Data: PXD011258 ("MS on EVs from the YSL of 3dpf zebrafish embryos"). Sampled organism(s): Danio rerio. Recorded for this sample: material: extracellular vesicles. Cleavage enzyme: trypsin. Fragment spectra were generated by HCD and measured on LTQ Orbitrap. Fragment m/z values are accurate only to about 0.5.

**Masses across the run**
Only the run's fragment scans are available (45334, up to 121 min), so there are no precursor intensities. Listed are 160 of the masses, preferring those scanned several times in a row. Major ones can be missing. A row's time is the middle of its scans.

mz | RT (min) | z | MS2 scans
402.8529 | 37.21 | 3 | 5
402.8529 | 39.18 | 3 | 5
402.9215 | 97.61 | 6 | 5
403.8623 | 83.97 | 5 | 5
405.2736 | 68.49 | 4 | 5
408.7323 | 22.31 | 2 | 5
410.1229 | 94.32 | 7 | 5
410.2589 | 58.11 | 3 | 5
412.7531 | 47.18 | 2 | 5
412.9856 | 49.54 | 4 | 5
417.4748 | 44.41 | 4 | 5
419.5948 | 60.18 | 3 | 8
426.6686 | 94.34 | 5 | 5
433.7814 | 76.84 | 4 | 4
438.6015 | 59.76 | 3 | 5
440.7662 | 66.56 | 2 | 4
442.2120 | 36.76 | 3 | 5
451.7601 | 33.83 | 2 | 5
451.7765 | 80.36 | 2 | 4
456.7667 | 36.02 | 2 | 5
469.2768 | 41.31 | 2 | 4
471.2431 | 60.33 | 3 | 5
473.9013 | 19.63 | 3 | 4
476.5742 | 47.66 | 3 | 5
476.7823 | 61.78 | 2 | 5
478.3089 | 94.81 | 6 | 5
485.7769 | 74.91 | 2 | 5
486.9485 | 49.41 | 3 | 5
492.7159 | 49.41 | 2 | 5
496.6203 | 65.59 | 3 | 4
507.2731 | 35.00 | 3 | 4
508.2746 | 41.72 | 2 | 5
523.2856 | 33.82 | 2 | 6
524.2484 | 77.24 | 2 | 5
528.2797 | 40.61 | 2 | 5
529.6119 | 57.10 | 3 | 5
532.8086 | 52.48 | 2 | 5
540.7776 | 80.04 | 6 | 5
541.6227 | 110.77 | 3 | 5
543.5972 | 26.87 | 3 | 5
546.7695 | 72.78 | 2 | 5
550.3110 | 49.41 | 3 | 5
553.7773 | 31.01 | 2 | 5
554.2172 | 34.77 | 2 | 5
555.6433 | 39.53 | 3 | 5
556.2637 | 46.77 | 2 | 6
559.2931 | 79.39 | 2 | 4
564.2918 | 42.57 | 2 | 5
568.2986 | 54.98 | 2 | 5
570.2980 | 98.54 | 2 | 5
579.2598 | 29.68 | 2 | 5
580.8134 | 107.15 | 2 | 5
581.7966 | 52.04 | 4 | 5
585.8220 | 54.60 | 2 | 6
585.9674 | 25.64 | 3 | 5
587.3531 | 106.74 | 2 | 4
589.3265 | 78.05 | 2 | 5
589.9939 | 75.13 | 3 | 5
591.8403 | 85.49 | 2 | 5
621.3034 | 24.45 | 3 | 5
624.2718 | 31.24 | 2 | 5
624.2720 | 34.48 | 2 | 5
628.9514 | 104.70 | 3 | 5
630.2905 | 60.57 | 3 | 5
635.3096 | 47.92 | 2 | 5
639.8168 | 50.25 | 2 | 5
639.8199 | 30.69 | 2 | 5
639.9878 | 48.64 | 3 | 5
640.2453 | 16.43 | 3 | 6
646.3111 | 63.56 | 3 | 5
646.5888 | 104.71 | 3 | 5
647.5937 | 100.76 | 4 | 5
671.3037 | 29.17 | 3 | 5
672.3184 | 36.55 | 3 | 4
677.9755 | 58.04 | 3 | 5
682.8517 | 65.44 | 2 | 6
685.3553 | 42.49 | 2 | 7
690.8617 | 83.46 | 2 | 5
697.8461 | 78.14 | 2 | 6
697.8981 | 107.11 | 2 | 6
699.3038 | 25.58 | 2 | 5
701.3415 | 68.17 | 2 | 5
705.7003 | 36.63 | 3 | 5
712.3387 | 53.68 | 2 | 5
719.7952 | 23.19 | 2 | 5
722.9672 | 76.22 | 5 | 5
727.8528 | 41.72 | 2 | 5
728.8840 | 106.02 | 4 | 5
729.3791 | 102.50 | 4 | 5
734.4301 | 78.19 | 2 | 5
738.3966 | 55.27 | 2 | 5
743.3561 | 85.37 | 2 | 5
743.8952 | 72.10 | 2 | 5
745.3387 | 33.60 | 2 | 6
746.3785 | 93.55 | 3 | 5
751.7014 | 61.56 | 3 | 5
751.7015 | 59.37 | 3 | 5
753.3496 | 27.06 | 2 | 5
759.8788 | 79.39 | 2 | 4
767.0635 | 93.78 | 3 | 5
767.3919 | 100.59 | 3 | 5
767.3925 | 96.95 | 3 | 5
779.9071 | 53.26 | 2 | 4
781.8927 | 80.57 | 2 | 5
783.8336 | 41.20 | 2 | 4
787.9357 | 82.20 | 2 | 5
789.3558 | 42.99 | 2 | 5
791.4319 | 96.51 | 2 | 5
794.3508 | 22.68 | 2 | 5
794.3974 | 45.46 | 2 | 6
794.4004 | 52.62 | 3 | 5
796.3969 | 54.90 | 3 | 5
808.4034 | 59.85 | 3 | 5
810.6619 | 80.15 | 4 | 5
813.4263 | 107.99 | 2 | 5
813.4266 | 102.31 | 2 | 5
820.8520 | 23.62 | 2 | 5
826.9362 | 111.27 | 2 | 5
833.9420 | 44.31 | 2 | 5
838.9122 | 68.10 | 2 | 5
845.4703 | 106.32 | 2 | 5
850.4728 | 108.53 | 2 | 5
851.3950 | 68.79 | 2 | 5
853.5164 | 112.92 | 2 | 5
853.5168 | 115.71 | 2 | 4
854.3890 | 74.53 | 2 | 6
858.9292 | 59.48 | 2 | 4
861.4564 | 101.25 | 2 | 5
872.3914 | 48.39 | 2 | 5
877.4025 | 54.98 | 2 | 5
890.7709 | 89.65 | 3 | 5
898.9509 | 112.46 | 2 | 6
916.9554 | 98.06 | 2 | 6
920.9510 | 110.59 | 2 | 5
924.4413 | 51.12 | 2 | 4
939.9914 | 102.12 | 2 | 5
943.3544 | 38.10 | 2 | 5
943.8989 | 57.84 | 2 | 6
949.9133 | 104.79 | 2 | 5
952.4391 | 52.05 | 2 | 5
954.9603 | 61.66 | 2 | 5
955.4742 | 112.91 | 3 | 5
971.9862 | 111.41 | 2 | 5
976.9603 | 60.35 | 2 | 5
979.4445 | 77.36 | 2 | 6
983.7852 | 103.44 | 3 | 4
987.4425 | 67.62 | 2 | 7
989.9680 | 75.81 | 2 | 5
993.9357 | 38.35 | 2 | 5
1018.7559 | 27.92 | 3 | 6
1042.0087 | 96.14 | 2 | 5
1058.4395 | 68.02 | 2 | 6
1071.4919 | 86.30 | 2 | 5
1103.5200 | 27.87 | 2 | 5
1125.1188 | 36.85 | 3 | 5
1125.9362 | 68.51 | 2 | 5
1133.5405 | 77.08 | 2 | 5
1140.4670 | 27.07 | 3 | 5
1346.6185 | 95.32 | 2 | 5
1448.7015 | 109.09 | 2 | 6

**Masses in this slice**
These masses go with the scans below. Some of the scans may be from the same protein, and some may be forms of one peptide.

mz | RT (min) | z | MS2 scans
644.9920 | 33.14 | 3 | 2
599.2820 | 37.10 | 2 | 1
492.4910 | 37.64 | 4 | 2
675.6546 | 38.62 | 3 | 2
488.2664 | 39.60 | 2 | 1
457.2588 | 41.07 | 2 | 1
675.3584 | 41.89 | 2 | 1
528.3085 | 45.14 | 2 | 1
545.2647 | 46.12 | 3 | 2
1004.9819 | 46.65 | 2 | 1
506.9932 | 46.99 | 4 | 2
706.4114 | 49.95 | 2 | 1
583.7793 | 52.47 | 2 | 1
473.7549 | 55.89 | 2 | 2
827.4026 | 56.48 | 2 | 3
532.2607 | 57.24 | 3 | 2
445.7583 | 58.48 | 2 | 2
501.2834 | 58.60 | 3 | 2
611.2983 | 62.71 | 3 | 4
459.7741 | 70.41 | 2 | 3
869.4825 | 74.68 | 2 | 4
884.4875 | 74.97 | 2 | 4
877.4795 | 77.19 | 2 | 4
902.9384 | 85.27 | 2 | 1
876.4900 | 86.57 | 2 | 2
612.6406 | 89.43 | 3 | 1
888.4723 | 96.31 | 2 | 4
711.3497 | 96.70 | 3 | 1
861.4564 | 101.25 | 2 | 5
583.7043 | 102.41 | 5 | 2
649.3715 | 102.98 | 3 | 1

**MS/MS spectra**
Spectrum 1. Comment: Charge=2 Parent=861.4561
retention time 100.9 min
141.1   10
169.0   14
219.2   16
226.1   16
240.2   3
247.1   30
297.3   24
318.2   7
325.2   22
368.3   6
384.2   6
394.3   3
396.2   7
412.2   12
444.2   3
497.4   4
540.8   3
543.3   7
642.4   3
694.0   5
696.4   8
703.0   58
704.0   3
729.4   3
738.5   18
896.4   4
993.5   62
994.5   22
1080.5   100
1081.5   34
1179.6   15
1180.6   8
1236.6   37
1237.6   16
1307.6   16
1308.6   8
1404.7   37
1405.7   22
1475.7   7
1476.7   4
Explained peaks:
y5 696.4
y7 +TV 896.4
y8 +P 993.5
y8^2+ 497.4
y9 +S 1080.5
y9^2+ 540.8
y10 +V 1179.6
y11 +G 1236.6
y12 +A 1307.6
y13 +P 1404.7
y13^2+ 703.0
y14 +A 1475.7
y14^2+ 738.5
b2 +VF 247.1
b3 +A 318.2
b6 +PAG 543.3
b7 +V 642.4
b8 +S 729.4
y13-H2O^2+ 694.0
a2 219.2
y8 isotope 994.5
y9 isotope 1081.5
y10 isotope 1180.6
y11 isotope 1237.6
y12 isotope 1308.6
y13 isotope 1405.7
y14 isotope 1476.7
Sequence: VFAPAGVSPTVMNLYR
Reliability: very high

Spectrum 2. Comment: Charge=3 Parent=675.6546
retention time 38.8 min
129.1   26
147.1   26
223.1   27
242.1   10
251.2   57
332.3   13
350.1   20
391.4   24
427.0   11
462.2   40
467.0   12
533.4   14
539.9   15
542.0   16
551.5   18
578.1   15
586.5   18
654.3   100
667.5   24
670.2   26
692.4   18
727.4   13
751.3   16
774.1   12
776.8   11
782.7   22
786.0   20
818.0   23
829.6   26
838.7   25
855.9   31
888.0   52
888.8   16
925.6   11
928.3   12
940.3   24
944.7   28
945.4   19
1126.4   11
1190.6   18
Explained peaks:
y1 +K 147.1
y3 +PF 391.4
y4 +A 462.2
y6 +DD 692.4
y8 +VH 928.3
y10 +DM(+15.99) 1190.6
y13^2+ +NNK 774.1
y14^2+ +E 838.7
y15^2+ +V 888.0
y16^2+ +L 944.7
b2 +HL 251.2
b3 +V 350.1
b11^2+ 667.5
b13^2+ +DD 782.7
b14^2+ +A 818.0
b15^3+ +P 578.1
b16^2+ +F 940.3
y1-H2O 129.1
b3-H2O 332.3
b8-H2O^2+ 467.0
a2 223.1
y7 or y14-H2O^2+ 829.6
Sequence: HLVENNKDM(+15.99)VHDDAPFK
Reliability: very high

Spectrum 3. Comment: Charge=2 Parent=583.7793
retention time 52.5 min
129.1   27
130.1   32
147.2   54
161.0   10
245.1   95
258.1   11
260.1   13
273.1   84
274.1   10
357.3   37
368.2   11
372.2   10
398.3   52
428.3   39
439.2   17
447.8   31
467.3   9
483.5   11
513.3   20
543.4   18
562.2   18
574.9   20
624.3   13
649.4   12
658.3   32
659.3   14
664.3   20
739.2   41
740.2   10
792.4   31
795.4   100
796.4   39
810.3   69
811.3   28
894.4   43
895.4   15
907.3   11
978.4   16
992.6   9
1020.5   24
Explained peaks:
y1 +K 147.2
y2 +L 260.1
y3 +P 357.3
y4 +A 428.3
y5 +D 543.4
y6 +D 658.3
y7 +H 795.4
y7^2+ 398.3
y8 +V 894.4
y8^2+ 447.8
y9^2+ +M 513.3
b2 +(+26.02)-DM 273.1
b3 +V 372.2
b5 +HD 624.3
b6 +D 739.2
b7 +A 810.3
b8 +P 907.3
b9 +L 1020.5
y1-H2O 129.1
y1-NH3 130.1
b7-H2O 792.4
a2 245.1
precursor-H2O^2+ 574.9
y6 isotope 659.3
b6 isotope 740.2
y7 isotope 796.4
b7 isotope 811.3
y8 isotope 895.4
Sequence: (+26.02)-DMVHDDAPLK
Reliability: high

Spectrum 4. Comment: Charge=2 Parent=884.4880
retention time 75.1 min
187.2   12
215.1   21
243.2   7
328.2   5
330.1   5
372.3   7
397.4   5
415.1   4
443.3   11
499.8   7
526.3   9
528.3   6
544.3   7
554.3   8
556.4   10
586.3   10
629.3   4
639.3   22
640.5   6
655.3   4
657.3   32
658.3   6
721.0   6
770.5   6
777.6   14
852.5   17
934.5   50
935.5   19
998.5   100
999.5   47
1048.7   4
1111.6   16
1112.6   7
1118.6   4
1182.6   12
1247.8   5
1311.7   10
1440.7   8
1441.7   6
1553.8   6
Explained peaks:
y5 554.3
y6 +T 655.3
y9 +PM(+15.99)V 998.5
y9^2+ 499.8
y10 +I 1111.6
y10^2+ 556.4
y11 +A 1182.6
y12 +E 1311.7
y13 +E 1440.7
y13^2+ 721.0
y14 +I 1553.8
y14^2+ 777.6
b2 +TI 215.1
b3 +I 328.2
b5 +EE 586.3
b6 +A 657.3
b7 +I 770.5
b6-H2O 639.3
a2 187.2
a6 629.3
b6-H2O isotope 640.5
b6 isotope 658.3
y9 isotope 999.5
y10 isotope 1112.6
y13 isotope 1441.7
Sequence: TIIEEAIPM(+15.99)VTGPKPR
Reliability: very high

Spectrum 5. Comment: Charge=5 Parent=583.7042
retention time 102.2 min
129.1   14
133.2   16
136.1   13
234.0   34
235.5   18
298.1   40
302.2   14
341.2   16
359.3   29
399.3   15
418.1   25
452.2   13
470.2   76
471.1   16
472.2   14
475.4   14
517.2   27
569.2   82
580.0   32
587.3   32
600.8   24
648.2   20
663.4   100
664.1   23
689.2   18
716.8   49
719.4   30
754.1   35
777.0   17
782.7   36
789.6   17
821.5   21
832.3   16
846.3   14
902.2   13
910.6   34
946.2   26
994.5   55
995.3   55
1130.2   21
Explained peaks:
y2 +SK 234.0
y4 +AI 418.1
y7 +ATE 719.4
y8 +I 832.3
y14^2+ 789.6
y15^2+ +L 846.3
y16^2+ +E 910.6
y17^2+ +A 946.2
y18^2+ +P 994.5
y18^3+ 663.4
y21^3+ +PTC(+57.02) 782.7
b2 +HC(+57.02) 298.1
b4 +TA 470.2
b4^2+ 235.5
b5 +V 569.2
y1-H2O 129.1
y6 or b6-H2O 648.2
y19^3+ or b13-H2O^2+ 716.8
precursor-H2O^5+ 580.0
b4 isotope 471.1
Sequence: HC(+57.02)TAVPTC(+57.02)PAELLRPIHEIATEAISK
Reliability: very high

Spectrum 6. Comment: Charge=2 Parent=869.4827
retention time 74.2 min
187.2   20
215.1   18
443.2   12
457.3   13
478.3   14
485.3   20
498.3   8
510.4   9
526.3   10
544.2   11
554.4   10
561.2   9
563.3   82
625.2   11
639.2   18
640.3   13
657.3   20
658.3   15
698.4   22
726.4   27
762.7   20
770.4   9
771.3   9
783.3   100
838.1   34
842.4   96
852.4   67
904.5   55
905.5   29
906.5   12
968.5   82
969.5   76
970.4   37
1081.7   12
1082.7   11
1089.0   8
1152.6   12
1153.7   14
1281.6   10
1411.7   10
Explained peaks:
y5 554.4
y9 968.5
y10 +I 1081.7
y11 +A 1152.6
y12 +E 1281.6
y14^2+ +IE 762.7
b2 +TI 215.1
b4 +IE 457.3
b6 +EA 657.3
b7 +I 770.4
b6-H2O 639.2
a2 187.2
Sequence: TIIEEAIPMVSGPKPR
Reliability: high

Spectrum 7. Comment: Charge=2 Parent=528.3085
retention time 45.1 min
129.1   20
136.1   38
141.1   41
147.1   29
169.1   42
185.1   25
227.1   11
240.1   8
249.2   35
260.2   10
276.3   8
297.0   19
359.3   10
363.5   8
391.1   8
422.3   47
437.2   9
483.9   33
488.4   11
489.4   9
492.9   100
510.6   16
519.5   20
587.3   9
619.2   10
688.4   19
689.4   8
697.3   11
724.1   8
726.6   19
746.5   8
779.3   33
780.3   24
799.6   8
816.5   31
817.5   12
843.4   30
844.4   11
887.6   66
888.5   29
Explained peaks:
y1 +K 147.1
y2 +L 260.2
y3 +V 359.3
y4 +E 488.4
y5 +V 587.3
y6 +T 688.4
y7 +Q 816.5
y8 +A 887.6
y9^2+ +P 492.9
b2 +AP 169.1
b3 +A 240.1
b7 697.3
y1-H2O 129.1
y9-H2O^2+ 483.9
b8-NH3 779.3
a2 141.1
precursor-H2O^2+ 519.5
y6 isotope 689.4
y7 isotope 817.5
y8 isotope 888.5
Sequence: APAQTVEVLK
Reliability: very high

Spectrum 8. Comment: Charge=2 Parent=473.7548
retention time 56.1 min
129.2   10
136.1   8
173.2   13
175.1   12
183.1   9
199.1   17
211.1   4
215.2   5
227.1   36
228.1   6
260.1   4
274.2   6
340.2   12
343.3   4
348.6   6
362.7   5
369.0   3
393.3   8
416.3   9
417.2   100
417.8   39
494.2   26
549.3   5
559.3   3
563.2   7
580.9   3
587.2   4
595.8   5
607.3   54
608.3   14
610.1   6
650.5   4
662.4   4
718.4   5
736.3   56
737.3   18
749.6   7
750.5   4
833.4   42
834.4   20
Explained peaks:
y1 +R 175.1
y3 +MS 393.3
y4 +T 494.2
y5 +I 607.3
y6 +E 736.3
y7 +P 833.4
y7^2+ 417.2
b2 +IP 211.1
b3 +E 340.2
y6-H2O 718.4
a2 183.1
y5 isotope 608.3
y6 isotope 737.3
y7 isotope 834.4
Sequence: IPEITMSR
Reliability: very high

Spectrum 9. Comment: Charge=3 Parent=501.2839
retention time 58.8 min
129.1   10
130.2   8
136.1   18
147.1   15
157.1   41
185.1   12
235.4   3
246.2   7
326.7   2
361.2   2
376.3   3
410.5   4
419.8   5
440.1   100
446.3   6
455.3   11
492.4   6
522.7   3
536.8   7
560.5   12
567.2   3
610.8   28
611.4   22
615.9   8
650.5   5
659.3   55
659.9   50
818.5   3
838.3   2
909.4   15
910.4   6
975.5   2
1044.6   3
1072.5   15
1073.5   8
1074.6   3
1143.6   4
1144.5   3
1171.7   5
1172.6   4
Explained peaks:
y1 +K 147.1
y2 +V 246.2
y5 +SAY 567.2
y10^2+ 560.5
y11^2+ +T 610.8
y12^2+ +P 659.3
y12^3+ 440.1
b2 +AL 185.1
y1-H2O 129.1
y12-H2O^2+ 650.5
a2 157.1
imm Y 136.1
Sequence: ALPTDRPLASAYVK
Reliability: very high

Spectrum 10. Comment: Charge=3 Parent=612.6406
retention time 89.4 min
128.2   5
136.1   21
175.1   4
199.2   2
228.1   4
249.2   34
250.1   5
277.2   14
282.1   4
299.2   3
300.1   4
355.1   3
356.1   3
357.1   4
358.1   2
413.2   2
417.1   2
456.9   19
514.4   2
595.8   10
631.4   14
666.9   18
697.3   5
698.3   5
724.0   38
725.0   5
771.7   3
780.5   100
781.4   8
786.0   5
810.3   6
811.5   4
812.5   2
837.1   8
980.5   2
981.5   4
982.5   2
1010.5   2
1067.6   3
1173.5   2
Explained peaks:
y1 +R 175.1
y7^2+ 456.9
y8^2+ +D 514.4
y9^2+ +Y 595.8
y10^2+ +A 631.4
y11^2+ +A 666.9
y12^2+ +N 724.0
y13^2+ +L 780.5
y14^2+ +I 837.1
b2 +YI 277.2
a2 249.2
imm Y 136.1
Sequence: YILNAAYDTGFRFER
Reliability: very high

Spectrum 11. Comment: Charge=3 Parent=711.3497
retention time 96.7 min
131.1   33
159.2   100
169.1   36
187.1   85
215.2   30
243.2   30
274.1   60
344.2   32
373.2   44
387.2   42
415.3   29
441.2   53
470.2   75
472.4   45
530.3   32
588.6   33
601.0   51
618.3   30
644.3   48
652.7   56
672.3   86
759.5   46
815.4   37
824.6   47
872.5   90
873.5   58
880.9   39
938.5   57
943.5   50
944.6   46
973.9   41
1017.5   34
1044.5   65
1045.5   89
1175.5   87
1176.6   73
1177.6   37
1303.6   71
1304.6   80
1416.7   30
Explained peaks:
y3 +H(+57.02)EK 470.2
y5 +AM 672.3
y7 +SL 872.5
y8 +A 943.5
y8^2+ 472.4
y9 +T 1044.5
y10 +M 1175.5
y10^2+ 588.6
y11 +Q 1303.6
y11^2+ 652.7
y12 +I 1416.7
y13^2+ +T 759.5
y17^2+ 973.9
b2 +VS 187.1
b4 +AD 373.2
b8^2+ 415.3
b2-H2O 169.1
a2 159.2
y7 isotope 873.5
y10 isotope 1176.6
Sequence: VSADLETIQMTASLAMH(+57.02)EK
Reliability: low
Alternative assignments: VSADLETIQMTASLAMHE(+57.02)K (very low); VSADLETIQMTASLAMHEK(+57.02) (very low)

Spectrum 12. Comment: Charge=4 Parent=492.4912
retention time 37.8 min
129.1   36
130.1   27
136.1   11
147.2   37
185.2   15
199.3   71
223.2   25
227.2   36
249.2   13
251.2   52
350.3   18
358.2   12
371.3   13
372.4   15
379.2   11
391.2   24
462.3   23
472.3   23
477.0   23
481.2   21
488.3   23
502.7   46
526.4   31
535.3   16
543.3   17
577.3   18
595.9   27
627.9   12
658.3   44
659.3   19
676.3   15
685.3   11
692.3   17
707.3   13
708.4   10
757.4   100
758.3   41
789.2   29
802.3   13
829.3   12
Explained peaks:
y1 +K 147.2
y3 +PF 391.2
y4 +A 462.3
y5 +D 577.3
y6 +D 692.3
y7 +H 829.3
y10^2+ +DM(+15.99)V 595.9
b2 +HL 251.2
b3 +V 350.3
b5 +AN 535.3
b13^3+ 502.7
b14^2+ +A 789.2
b14^3+ 526.4
y1-H2O 129.1
a2 223.2
precursor-H2O^4+ 488.3
Sequence: HLVANNKDM(+15.99)VHDDAPFK
Reliability: high
Alternative assignments: HLVSNNKDMVHDDAPFK (very low)

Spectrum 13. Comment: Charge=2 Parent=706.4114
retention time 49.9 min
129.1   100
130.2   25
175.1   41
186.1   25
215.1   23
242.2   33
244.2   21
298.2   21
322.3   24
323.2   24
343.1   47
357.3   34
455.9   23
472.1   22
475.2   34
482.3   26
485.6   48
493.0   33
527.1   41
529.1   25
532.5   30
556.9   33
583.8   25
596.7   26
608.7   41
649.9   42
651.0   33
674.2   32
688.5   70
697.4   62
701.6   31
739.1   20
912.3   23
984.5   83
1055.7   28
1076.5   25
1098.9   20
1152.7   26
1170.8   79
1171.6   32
Explained peaks:
y6 688.5
y9 +PAQ 984.5
y9^2+ 493.0
y10 +A 1055.7
y11 +D 1170.8
y12^2+ +K 649.9
b2 +IK 242.2
b3 +D 357.3
b11 1152.7
y1-H2O 129.1
precursor-H2O^2+ 697.4
y11 isotope 1171.6
Sequence: IKDAPAQTVEVLK
Reliability: very high

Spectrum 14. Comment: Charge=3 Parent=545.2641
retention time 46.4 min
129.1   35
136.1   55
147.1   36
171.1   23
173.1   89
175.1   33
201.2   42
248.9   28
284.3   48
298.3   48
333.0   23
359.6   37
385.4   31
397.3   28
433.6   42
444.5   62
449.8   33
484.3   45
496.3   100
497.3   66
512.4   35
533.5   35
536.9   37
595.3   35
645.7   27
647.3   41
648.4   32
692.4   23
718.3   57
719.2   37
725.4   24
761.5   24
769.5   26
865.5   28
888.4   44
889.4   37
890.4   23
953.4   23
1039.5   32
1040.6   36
Explained peaks:
y1 +K 147.1
y3 +HI 397.3
y4 +S 484.3
y5 +Y 647.3
y6 +A 718.3
y7 +F 865.5
y7^2+ 433.6
y9 +SS 1039.5
b4 496.3
b4^2+ 248.9
b5 +V 595.3
b5^2+ 298.3
b7^2+ +SS 385.4
y1-H2O 129.1
imm Y 136.1
Sequence: PNM(+15.99)HVSSFAYSHIK
Reliability: high

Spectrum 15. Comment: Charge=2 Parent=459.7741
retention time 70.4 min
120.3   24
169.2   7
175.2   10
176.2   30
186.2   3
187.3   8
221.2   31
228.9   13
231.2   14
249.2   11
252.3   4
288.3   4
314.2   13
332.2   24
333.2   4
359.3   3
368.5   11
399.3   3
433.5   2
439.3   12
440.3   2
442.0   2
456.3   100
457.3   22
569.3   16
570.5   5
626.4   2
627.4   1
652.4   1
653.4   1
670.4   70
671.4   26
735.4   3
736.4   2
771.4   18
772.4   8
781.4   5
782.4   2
Explained peaks:
y1 +R 175.2
y2 +L 288.3
y3 +A 359.3
y4 +P 456.3
y4^2+ 228.9
y5 +I 569.3
y6 +T 670.4
y7 +T 771.4
b2 +FT 249.2
y4-NH3 439.3
y6-H2O 652.4
b2-H2O 231.2
b3-H2O 332.2
a2 221.2
y4-NH3 isotope 440.3
y4 isotope 457.3
y5 isotope 570.5
y6 isotope 671.4
y7 isotope 772.4
Sequence: FTTIPALR
Reliability: very high

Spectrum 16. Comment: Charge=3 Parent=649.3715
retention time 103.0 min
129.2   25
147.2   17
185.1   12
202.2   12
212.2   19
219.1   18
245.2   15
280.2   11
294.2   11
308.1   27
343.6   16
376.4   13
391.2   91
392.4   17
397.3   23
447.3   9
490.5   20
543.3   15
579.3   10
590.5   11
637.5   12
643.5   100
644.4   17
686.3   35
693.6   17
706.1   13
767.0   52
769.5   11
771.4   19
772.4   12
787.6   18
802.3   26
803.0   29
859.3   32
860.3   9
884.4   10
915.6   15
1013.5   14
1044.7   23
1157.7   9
Explained peaks:
y1 +K 147.2
y2 +F 294.2
y3 +P 391.2
y4 +V 490.5
y6 +PV 686.3
y7 +T 787.6
y8 +K 915.6
y9 +E 1044.7
y10 +I 1157.7
y10^2+ 579.3
y12^2+ +VE 693.6
y13^2+ +F 767.0
y15^2+ +LA 859.3
y1-H2O 129.2
b2-H2O 212.2
b4-NH3 397.3
b5-H2O 543.3
b7-H2O 771.4
b9-H2O 1013.5
a2 202.2
y7-H2O or b14-H2O^2+ 769.5
precursor-H2O^3+ 643.5
y3 isotope 392.4
b7-H2O isotope 772.4
Sequence: QTLAFVEIEKTPVVPFK
Reliability: very high

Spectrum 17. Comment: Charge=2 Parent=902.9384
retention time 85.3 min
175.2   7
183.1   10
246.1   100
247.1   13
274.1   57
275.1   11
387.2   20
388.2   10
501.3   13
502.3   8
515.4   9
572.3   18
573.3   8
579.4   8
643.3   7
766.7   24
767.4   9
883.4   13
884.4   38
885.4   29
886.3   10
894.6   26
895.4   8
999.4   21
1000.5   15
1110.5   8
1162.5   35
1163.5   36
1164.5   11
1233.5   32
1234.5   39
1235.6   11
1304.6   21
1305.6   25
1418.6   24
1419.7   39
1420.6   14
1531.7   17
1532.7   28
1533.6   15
Explained peaks:
y4 579.4
y7 +TGF 884.4
y8 +D 999.4
y9 +Y 1162.5
y10 +A 1233.5
y11 +A 1304.6
y12 +N 1418.6
y13 +L 1531.7
y13^2+ 766.7
b2 +C(+57.02)I 274.1
b3 +L 387.2
b4 +N 501.3
b5 +A 572.3
b6 +A 643.3
a2 246.1
b5 isotope 573.3
y8 isotope 1000.5
Sequence: C(+57.02)ILNAAYDTGFRFEK
Reliability: very high

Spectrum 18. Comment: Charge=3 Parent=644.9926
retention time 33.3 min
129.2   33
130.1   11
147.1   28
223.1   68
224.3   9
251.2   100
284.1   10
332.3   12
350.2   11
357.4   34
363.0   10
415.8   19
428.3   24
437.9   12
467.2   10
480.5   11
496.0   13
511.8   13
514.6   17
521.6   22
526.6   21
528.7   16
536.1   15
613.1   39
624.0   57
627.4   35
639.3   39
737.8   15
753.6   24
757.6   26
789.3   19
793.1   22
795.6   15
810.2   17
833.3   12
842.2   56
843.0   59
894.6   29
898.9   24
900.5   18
Compared with scan 3, this peptide measures about 766.41 Da heavier. The peaks in common include scan 3's y1, y3, y4 and y8.
Explained peaks:
y1 +K 147.1
y3 +PL 357.4
y4 +A 428.3
y8 894.6
y9^2+ +M(+15.99) 521.6
y12^3+ +NKD 467.2
y14^3+ +AN 528.7
y15^2+ +V 842.2
y16^2+ +L 898.9
b2 +HL 251.2
b3 +V 350.2
b13^2+ 753.6
b14^2+ +A 789.3
y1-H2O 129.2
b8-H2O^2+ 437.9
a2 223.1
precursor-H2O^3+ 639.3
Sequence: HLVANNKDM(+15.99)VHDDAPLK
Reliability: very high

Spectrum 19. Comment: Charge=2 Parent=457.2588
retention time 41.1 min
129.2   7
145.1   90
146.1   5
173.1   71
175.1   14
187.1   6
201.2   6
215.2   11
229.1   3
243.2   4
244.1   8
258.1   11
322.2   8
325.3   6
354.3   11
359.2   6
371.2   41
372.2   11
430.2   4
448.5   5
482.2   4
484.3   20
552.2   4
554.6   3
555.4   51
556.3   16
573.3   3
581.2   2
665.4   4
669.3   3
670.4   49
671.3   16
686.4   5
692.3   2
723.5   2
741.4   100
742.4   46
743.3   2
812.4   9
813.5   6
Explained peaks:
y1 +R 175.1
y3 +PV 371.2
y4 +L 484.3
y5 +A 555.4
y6 +N(+0.98) 670.4
y7 +A 741.4
y8 +A 812.4
b2 +TA 173.1
b3 +A 244.1
b4 +N(+0.98) 359.2
b5 +A 430.2
y3-NH3 354.3
y7-H2O 723.5
a2 145.1
y3 isotope 372.2
y5 isotope 556.3
y6 isotope 671.3
y7 isotope 742.4
y8 isotope 813.5
Sequence: TAAN(+0.98)ALPVR
Reliability: very high

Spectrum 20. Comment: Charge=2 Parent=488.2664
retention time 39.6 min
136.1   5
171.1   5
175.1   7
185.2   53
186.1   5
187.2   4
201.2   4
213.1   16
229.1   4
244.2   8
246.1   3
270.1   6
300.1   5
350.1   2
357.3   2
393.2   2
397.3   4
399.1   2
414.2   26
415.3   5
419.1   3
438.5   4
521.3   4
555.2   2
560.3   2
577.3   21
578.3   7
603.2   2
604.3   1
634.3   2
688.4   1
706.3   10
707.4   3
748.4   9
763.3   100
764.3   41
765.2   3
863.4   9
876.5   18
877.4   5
Explained peaks:
y1 +R 175.1
y2 +A 246.1
y4 +PA 414.2
y5 +Y 577.3
y6 +E 706.3
y7 +G 763.3
y8 +L 876.5
b2 +VL 213.1
b3 +G 270.1
b4 +E 399.1
y2-NH3 229.1
y3-NH3 300.1
y4-NH3 397.3
y5-NH3 560.3
y6-H2O 688.4
a2 185.2
imm Y 136.1
y4 isotope 415.3
y5 isotope 578.3
y6 isotope 707.4
y7 isotope 764.3
y8 isotope 877.4
Sequence: VLGEYPAAR
Reliability: very high

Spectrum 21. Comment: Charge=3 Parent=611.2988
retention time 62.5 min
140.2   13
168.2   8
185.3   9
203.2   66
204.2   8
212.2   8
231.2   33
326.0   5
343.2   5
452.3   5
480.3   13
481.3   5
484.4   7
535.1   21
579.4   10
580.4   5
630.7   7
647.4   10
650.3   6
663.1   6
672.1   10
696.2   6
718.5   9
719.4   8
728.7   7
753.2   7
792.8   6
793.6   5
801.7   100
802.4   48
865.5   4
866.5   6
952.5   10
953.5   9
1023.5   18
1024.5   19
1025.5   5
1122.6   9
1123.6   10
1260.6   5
Explained peaks:
y5 647.4
y7 +FA 865.5
y8 +S 952.5
y9 +A 1023.5
y10 +V 1122.6
y11^2+ +H 630.7
y14^2+ +PNM 801.7
b2 +TE 231.2
a2 203.2
y6 or b13^2+ 718.5
Sequence: TEPNMHVASFAYSHIK
Reliability: very high

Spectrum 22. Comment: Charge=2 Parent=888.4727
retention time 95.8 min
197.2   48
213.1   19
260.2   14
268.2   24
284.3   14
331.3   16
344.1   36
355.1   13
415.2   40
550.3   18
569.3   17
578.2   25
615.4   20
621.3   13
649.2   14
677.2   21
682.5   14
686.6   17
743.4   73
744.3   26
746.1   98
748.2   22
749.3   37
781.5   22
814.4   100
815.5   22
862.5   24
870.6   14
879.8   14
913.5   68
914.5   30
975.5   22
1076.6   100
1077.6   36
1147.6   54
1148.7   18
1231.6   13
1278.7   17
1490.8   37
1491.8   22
Explained peaks:
y2 +IK 260.2
y3 +A 331.3
y6 +ANV 615.4
y7 +A 686.6
y8 +G 743.4
y9 +A 814.4
y10 +V 913.5
y11 +Y 1076.6
y12 +A 1147.6
y13 +M 1278.7
y15 +PD 1490.8
y15^2+ 746.1
y16^2+ +A 781.5
b2-H2O 197.2
b3-H2O 268.2
a4 355.1
precursor-H2O^2+ 879.8
y8 isotope 744.3
y9 isotope 815.5
y10 isotope 914.5
y11 isotope 1077.6
y12 isotope 1148.7
y15 isotope 1491.8
Sequence: ITAPDMAYVAGAANVAIK
Reliability: very high

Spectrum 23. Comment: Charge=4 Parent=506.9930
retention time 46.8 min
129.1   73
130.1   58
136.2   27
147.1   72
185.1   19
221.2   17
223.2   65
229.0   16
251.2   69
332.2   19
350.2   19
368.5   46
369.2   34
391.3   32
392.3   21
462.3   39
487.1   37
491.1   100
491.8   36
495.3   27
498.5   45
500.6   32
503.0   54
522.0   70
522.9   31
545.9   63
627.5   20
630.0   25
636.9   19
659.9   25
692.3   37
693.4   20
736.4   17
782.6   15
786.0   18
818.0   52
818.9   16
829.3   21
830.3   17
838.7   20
Same neutral mass as scan 2, at another charge, but 8 min later. The peaks in common include scan 2's b3, b13^2+, b14^2+, y1, y3, y4, y6 and y14^2+.
Explained peaks:
y1 +K 147.1
y3 +PF 391.3
y4 +A 462.3
y6 +DD 692.3
y7 +H 829.3
y11^2+ 659.9
y14^2+ +ENN 838.7
y16^3+ +LV 630.0
b2 +HL 251.2
b3 +V 350.2
b13^2+ 782.6
b13^3+ 522.0
b14^2+ +A 818.0
b14^3+ 545.9
y1-H2O 129.1
b3-H2O 332.2
a2 223.2
y6 isotope 693.4
Sequence: HLVENNKDM(+15.99)VHDDAPFK
Reliability: very high

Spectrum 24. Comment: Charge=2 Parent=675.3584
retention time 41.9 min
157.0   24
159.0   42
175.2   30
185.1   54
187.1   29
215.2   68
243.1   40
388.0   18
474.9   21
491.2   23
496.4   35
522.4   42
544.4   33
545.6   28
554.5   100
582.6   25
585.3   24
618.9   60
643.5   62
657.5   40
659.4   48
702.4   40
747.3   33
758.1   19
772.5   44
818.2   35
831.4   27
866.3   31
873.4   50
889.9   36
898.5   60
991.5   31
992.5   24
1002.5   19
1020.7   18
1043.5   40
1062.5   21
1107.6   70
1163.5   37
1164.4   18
Explained peaks:
y1 +R 175.2
y4 +QLK 544.4
y5 +D 659.4
y6 +L 772.5
y7 +T 873.4
y8 +M(+15.99) 1020.7
y9 +S 1107.6
y9^2+ 554.5
y10^2+ +E 618.9
b2 +LE 243.1
y8-H2O 1002.5
a2 215.2
Sequence: LESM(+15.99)TLDQLKR
Reliability: very high

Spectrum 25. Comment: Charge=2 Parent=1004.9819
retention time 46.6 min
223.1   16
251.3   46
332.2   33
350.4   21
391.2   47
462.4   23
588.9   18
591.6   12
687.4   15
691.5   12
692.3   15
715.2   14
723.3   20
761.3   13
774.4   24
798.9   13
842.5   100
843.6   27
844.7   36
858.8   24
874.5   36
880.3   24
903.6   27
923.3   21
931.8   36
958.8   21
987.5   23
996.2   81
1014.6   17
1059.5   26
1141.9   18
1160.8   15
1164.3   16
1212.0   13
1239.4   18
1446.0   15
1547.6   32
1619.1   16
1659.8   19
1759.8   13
Compared with scan 2, this peptide measures about 15.99 Da lighter. Recurring here: that scan's b2, b3, y3, y4 and y6. Shifted by that mass, divided by the ion's charge: scan 2's b13^2+ to 774.4, b16^2+ to 931.8, y15^2+ to 880.3.
Explained peaks:
y3 +PFK 391.2
y4 +A 462.4
y6 +DD 692.3
y9 +MVH 1059.5
y14 1659.8
y15^2+ +V 880.3
b2 +HL 251.3
b3 +V 350.4
b13 1547.6
b13^2+ 774.4
b15^2+ +AP 858.8
b16^2+ +F 931.8
b3-H2O 332.2
a2 223.1
precursor-H2O^2+ 996.2
Sequence: HLVENNKDMVHDDAPFK
Reliability: very high

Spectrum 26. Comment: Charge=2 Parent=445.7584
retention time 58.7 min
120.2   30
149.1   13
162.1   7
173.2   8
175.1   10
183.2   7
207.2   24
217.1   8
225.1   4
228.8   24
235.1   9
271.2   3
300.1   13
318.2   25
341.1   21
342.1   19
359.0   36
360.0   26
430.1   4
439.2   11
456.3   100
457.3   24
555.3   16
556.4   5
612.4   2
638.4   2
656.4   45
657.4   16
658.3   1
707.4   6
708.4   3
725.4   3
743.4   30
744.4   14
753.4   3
Explained peaks:
y1 +R 175.1
y4 +PAL 456.3
y4^2+ 228.8
y5 +V 555.3
y6 +T 656.4
y7 +S 743.4
b2 +FS 235.1
y2-NH3 271.2
y4-NH3 439.2
y6-H2O 638.4
y7-H2O 725.4
b2-H2O 217.1
b3-H2O 318.2
a2 207.2
y4 isotope 457.3
y5 isotope 556.4
y6 isotope 657.4
y7 isotope 744.4
Sequence: FSTVPALR
Reliability: very high

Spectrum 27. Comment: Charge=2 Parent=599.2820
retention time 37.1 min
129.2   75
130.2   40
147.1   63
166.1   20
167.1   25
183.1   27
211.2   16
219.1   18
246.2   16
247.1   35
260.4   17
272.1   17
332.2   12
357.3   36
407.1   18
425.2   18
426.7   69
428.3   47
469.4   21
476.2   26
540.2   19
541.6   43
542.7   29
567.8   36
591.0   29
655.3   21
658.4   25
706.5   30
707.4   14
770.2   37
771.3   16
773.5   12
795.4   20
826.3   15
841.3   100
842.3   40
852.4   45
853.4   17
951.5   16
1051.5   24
Explained peaks: no assignments
Sequence: unknown

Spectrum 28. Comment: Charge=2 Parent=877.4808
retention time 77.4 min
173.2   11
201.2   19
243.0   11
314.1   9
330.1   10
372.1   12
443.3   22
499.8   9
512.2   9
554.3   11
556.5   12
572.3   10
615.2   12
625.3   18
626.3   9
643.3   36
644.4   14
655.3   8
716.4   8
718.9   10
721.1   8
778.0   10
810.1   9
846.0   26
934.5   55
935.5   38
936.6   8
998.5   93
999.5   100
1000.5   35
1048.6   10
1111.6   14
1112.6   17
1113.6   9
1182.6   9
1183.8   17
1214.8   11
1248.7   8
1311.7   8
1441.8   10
Explained peaks:
y6 655.3
y9 +PM(+15.99)V 998.5
y9^2+ 499.8
y10 +I 1111.6
y10^2+ 556.5
y12 +EA 1311.7
y13^2+ +E 721.1
b2 +SI 201.2
b3 +I 314.1
b4 +E 443.3
b5 +E 572.3
b6 +A 643.3
b6-H2O 625.3
a2 173.2
y5 or b5-H2O 554.3
y11 or b11-H2O 1182.6
b6-H2O isotope 626.3
b6 isotope 644.4
Sequence: SIIEEAIPM(+15.99)VTGPKPR
Reliability: very high

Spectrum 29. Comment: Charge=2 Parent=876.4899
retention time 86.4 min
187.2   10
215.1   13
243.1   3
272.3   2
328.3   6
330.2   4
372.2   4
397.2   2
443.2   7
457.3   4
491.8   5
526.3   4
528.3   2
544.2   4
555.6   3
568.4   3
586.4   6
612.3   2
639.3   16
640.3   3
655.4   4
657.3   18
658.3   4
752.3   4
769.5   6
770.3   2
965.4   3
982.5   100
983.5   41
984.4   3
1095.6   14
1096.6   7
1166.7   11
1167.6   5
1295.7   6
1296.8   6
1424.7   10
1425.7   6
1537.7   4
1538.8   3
Against scan 4, this peptide measures about 16.00 Da lighter. The peaks in common include that scan's b2, b3, b5, b6 and y6. Moved by the same mass, divided by the ion's charge: scan 4's y9 to 982.5, y9^2+ to 491.8, y10 to 1095.6, y11 to 1166.7, y12 to 1295.7.
Explained peaks:
y2 +PR 272.3
y6 655.4
y8^2+ +MV 443.2
y9 +P 982.5
y9^2+ 491.8
y10 +I 1095.6
y11 +A 1166.7
y12 +E 1295.7
y13 +E 1424.7
y14 +I 1537.7
y14^2+ 769.5
b2 +TI 215.1
b3 +I 328.3
b4 +E 457.3
b5 +E 586.4
b6 +A 657.3
y9-NH3 965.4
b5-H2O 568.4
b6-H2O 639.3
b7-H2O 752.3
a2 187.2
b6 isotope 658.3
y9 isotope 983.5
y10 isotope 1096.6
y11 isotope 1167.6
y12 isotope 1296.8
y13 isotope 1425.7
y14 isotope 1538.8
Sequence: TIIEEAIPMVTGPKPR
Reliability: very high

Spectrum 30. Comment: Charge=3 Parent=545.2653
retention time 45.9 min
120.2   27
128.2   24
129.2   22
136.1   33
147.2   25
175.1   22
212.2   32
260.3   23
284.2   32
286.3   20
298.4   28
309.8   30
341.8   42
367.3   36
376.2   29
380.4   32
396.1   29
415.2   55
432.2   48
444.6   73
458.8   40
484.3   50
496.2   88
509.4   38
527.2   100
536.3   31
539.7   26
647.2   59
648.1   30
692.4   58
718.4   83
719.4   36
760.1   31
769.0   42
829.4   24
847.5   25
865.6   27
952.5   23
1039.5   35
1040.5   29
The same precursor as scan 14 and at about the same time. Recurring here: that scan's b4, b5^2+, y1, y4, y5, y6, y7 and y9.
Explained peaks:
y1 +K 147.2
y2 +I 260.3
y4 +SH 484.3
y5 +Y 647.2
y6 +A 718.4
y7 +F 865.6
y8 +S 952.5
y9 +S 1039.5
y10^3+ +V 380.4
y13^2+ +NM(+15.99)H 769.0
b2 +PN 212.2
b4 +M(+15.99)H 496.2
b5^2+ +V 298.4
b6^2+ +S 341.8
b8^2+ +SF 458.8
b7-H2O^2+ 376.2
imm F 120.2
imm Y 136.1
y5 isotope 648.1
y6 isotope 719.4
y9 isotope 1040.5
Sequence: PNM(+15.99)HVSSFAYSHIK
Reliability: very high

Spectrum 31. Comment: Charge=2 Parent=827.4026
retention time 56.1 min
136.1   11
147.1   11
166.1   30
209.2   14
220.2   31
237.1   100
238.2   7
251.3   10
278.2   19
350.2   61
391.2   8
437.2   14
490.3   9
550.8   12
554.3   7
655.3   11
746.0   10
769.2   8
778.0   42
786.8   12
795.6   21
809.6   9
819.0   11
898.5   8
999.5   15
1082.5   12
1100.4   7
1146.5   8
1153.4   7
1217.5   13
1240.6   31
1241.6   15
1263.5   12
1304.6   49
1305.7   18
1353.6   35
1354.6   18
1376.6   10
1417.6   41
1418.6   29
Explained peaks:
y1 +K 147.1
y2 +M 278.2
y3 +L 391.2
y4 +Y 554.3
y7 +ENT 898.5
y9 +M(+15.99)T 1146.5
y10 +A 1217.5
y11 +S 1304.6
y12 +L 1417.6
y13^2+ +H 778.0
b2 +VH 237.1
b3 +L 350.2
b4 +S 437.2
b10 1100.4
b10^2+ 550.8
b11 +Y 1263.5
b12 +L 1376.6
b5-H2O 490.3
b10-H2O 1082.5
a2 209.2
y5 or b6 655.3
y8 or b9 999.5
imm Y 136.1
y11 isotope 1305.7
y12 isotope 1418.6
Sequence: VHLSAM(+15.99)TENTYLMK
Reliability: very high

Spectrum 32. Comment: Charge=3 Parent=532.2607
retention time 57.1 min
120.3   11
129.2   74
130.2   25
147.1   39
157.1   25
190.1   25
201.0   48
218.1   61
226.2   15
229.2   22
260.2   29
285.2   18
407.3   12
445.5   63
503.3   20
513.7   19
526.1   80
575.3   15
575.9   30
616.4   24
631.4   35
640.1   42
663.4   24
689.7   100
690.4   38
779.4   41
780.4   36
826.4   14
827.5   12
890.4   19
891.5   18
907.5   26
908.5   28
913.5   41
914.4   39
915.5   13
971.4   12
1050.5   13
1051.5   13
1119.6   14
Explained peaks:
y1 +K 147.1
y2 +I 260.2
y3 +F 407.3
y6 +NAA 663.4
y7 +Y 826.4
y8 +S 913.5
y9 +H 1050.5
y9^2+ 526.1
y10^2+ +V 575.3
y11^2+ +E 640.1
y12^2+ +V 689.7
b2 +GC(+57.02) 218.1
y1-H2O 129.2
a2 190.1
imm F 120.3
Sequence: GC(+57.02)VEVHSYNAAFIK
Reliability: very high

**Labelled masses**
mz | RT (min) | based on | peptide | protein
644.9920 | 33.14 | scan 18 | HLVANNKDM(+15.99)VHDDAPLK | a variant or close relative of vtg1
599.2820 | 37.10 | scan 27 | unknown | -
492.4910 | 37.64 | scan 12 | HLVANNKDM(+15.99)VHDDAPFK | a variant or close relative of vtg1
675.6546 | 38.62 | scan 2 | HLVENNKDM(+15.99)VHDDAPFK | a variant or close relative of vtg1
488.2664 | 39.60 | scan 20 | VLGEYPAAR | a variant or close relative of vtg1
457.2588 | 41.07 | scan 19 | TAAN(+0.98)ALPVR | a variant or close relative of vtg1
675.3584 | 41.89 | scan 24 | LESM(+15.99)TLDQLKR | a variant or close relative of vtg1
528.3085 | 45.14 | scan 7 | APAQTVEVLK | a variant or close relative of vtg1
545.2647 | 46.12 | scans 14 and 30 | PNM(+15.99)HVSSFAYSHIK | a variant or close relative of vtg1
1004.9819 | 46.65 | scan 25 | HLVENNKDMVHDDAPFK | a variant or close relative of vtg1
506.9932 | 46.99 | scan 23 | HLVENNKDM(+15.99)VHDDAPFK | a variant or close relative of vtg1
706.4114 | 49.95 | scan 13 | IKDAPAQTVEVLK | a variant or close relative of vtg1
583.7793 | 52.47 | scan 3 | (+26.02)-DMVHDDAPLK | a variant or close relative of vtg1
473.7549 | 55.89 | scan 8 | IPEITMSR | a variant or close relative of vtg1
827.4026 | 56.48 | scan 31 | VHLSAM(+15.99)TENTYLMK | a variant or close relative of vtg1
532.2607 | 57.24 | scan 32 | GC(+57.02)VEVHSYNAAFIK | a variant or close relative of vtg1
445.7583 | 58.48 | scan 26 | FSTVPALR | a variant or close relative of vtg1
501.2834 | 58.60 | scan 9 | ALPTDRPLASAYVK | a variant or close relative of vtg1
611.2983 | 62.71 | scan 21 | TEPNMHVASFAYSHIK | a variant or close relative of vtg1
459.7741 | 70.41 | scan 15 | FTTIPALR | a variant or close relative of vtg1
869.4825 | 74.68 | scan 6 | TIIEEAIPMVSGPKPR | a variant or close relative of vtg1
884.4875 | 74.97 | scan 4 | TIIEEAIPM(+15.99)VTGPKPR | a variant or close relative of vtg1
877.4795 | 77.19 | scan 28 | SIIEEAIPM(+15.99)VTGPKPR | a variant or close relative of vtg1
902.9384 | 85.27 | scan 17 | C(+57.02)ILNAAYDTGFRFEK | a variant or close relative of vtg1
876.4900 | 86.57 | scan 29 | TIIEEAIPMVTGPKPR | a variant or close relative of vtg1
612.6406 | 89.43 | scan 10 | YILNAAYDTGFRFER | a variant or close relative of vtg1
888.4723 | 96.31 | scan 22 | ITAPDMAYVAGAANVAIK | a variant or close relative of vtg1
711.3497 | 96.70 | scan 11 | VSADLETIQMTASLAMH(+57.02)EK (uncertain) | a variant or close relative of vtg1, if the peptide is right
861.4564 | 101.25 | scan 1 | VFAPAGVSPTVMNLYR | a variant or close relative of vtg1
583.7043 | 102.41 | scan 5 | HC(+57.02)TAVPTC(+57.02)PAELLRPIHEIATEAISK | a variant or close relative of vtg1
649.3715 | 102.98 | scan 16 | QTLAFVEIEKTPVVPFK | a variant or close relative of vtg1

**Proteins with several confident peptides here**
- Scans 1, 2, 3, 4, 5, 6, 7, 8, 9, 10, 12, 13, 14, 15, 16, 17, 18, 19, 20, 21, 22, 23, 24, 25, 26, 28, 29, 30, 31 and 32: 26 peptides of Vitellogenin 1 (vtg1, Q1LWN2) or of its close relatives. Scan 11 may belong here too.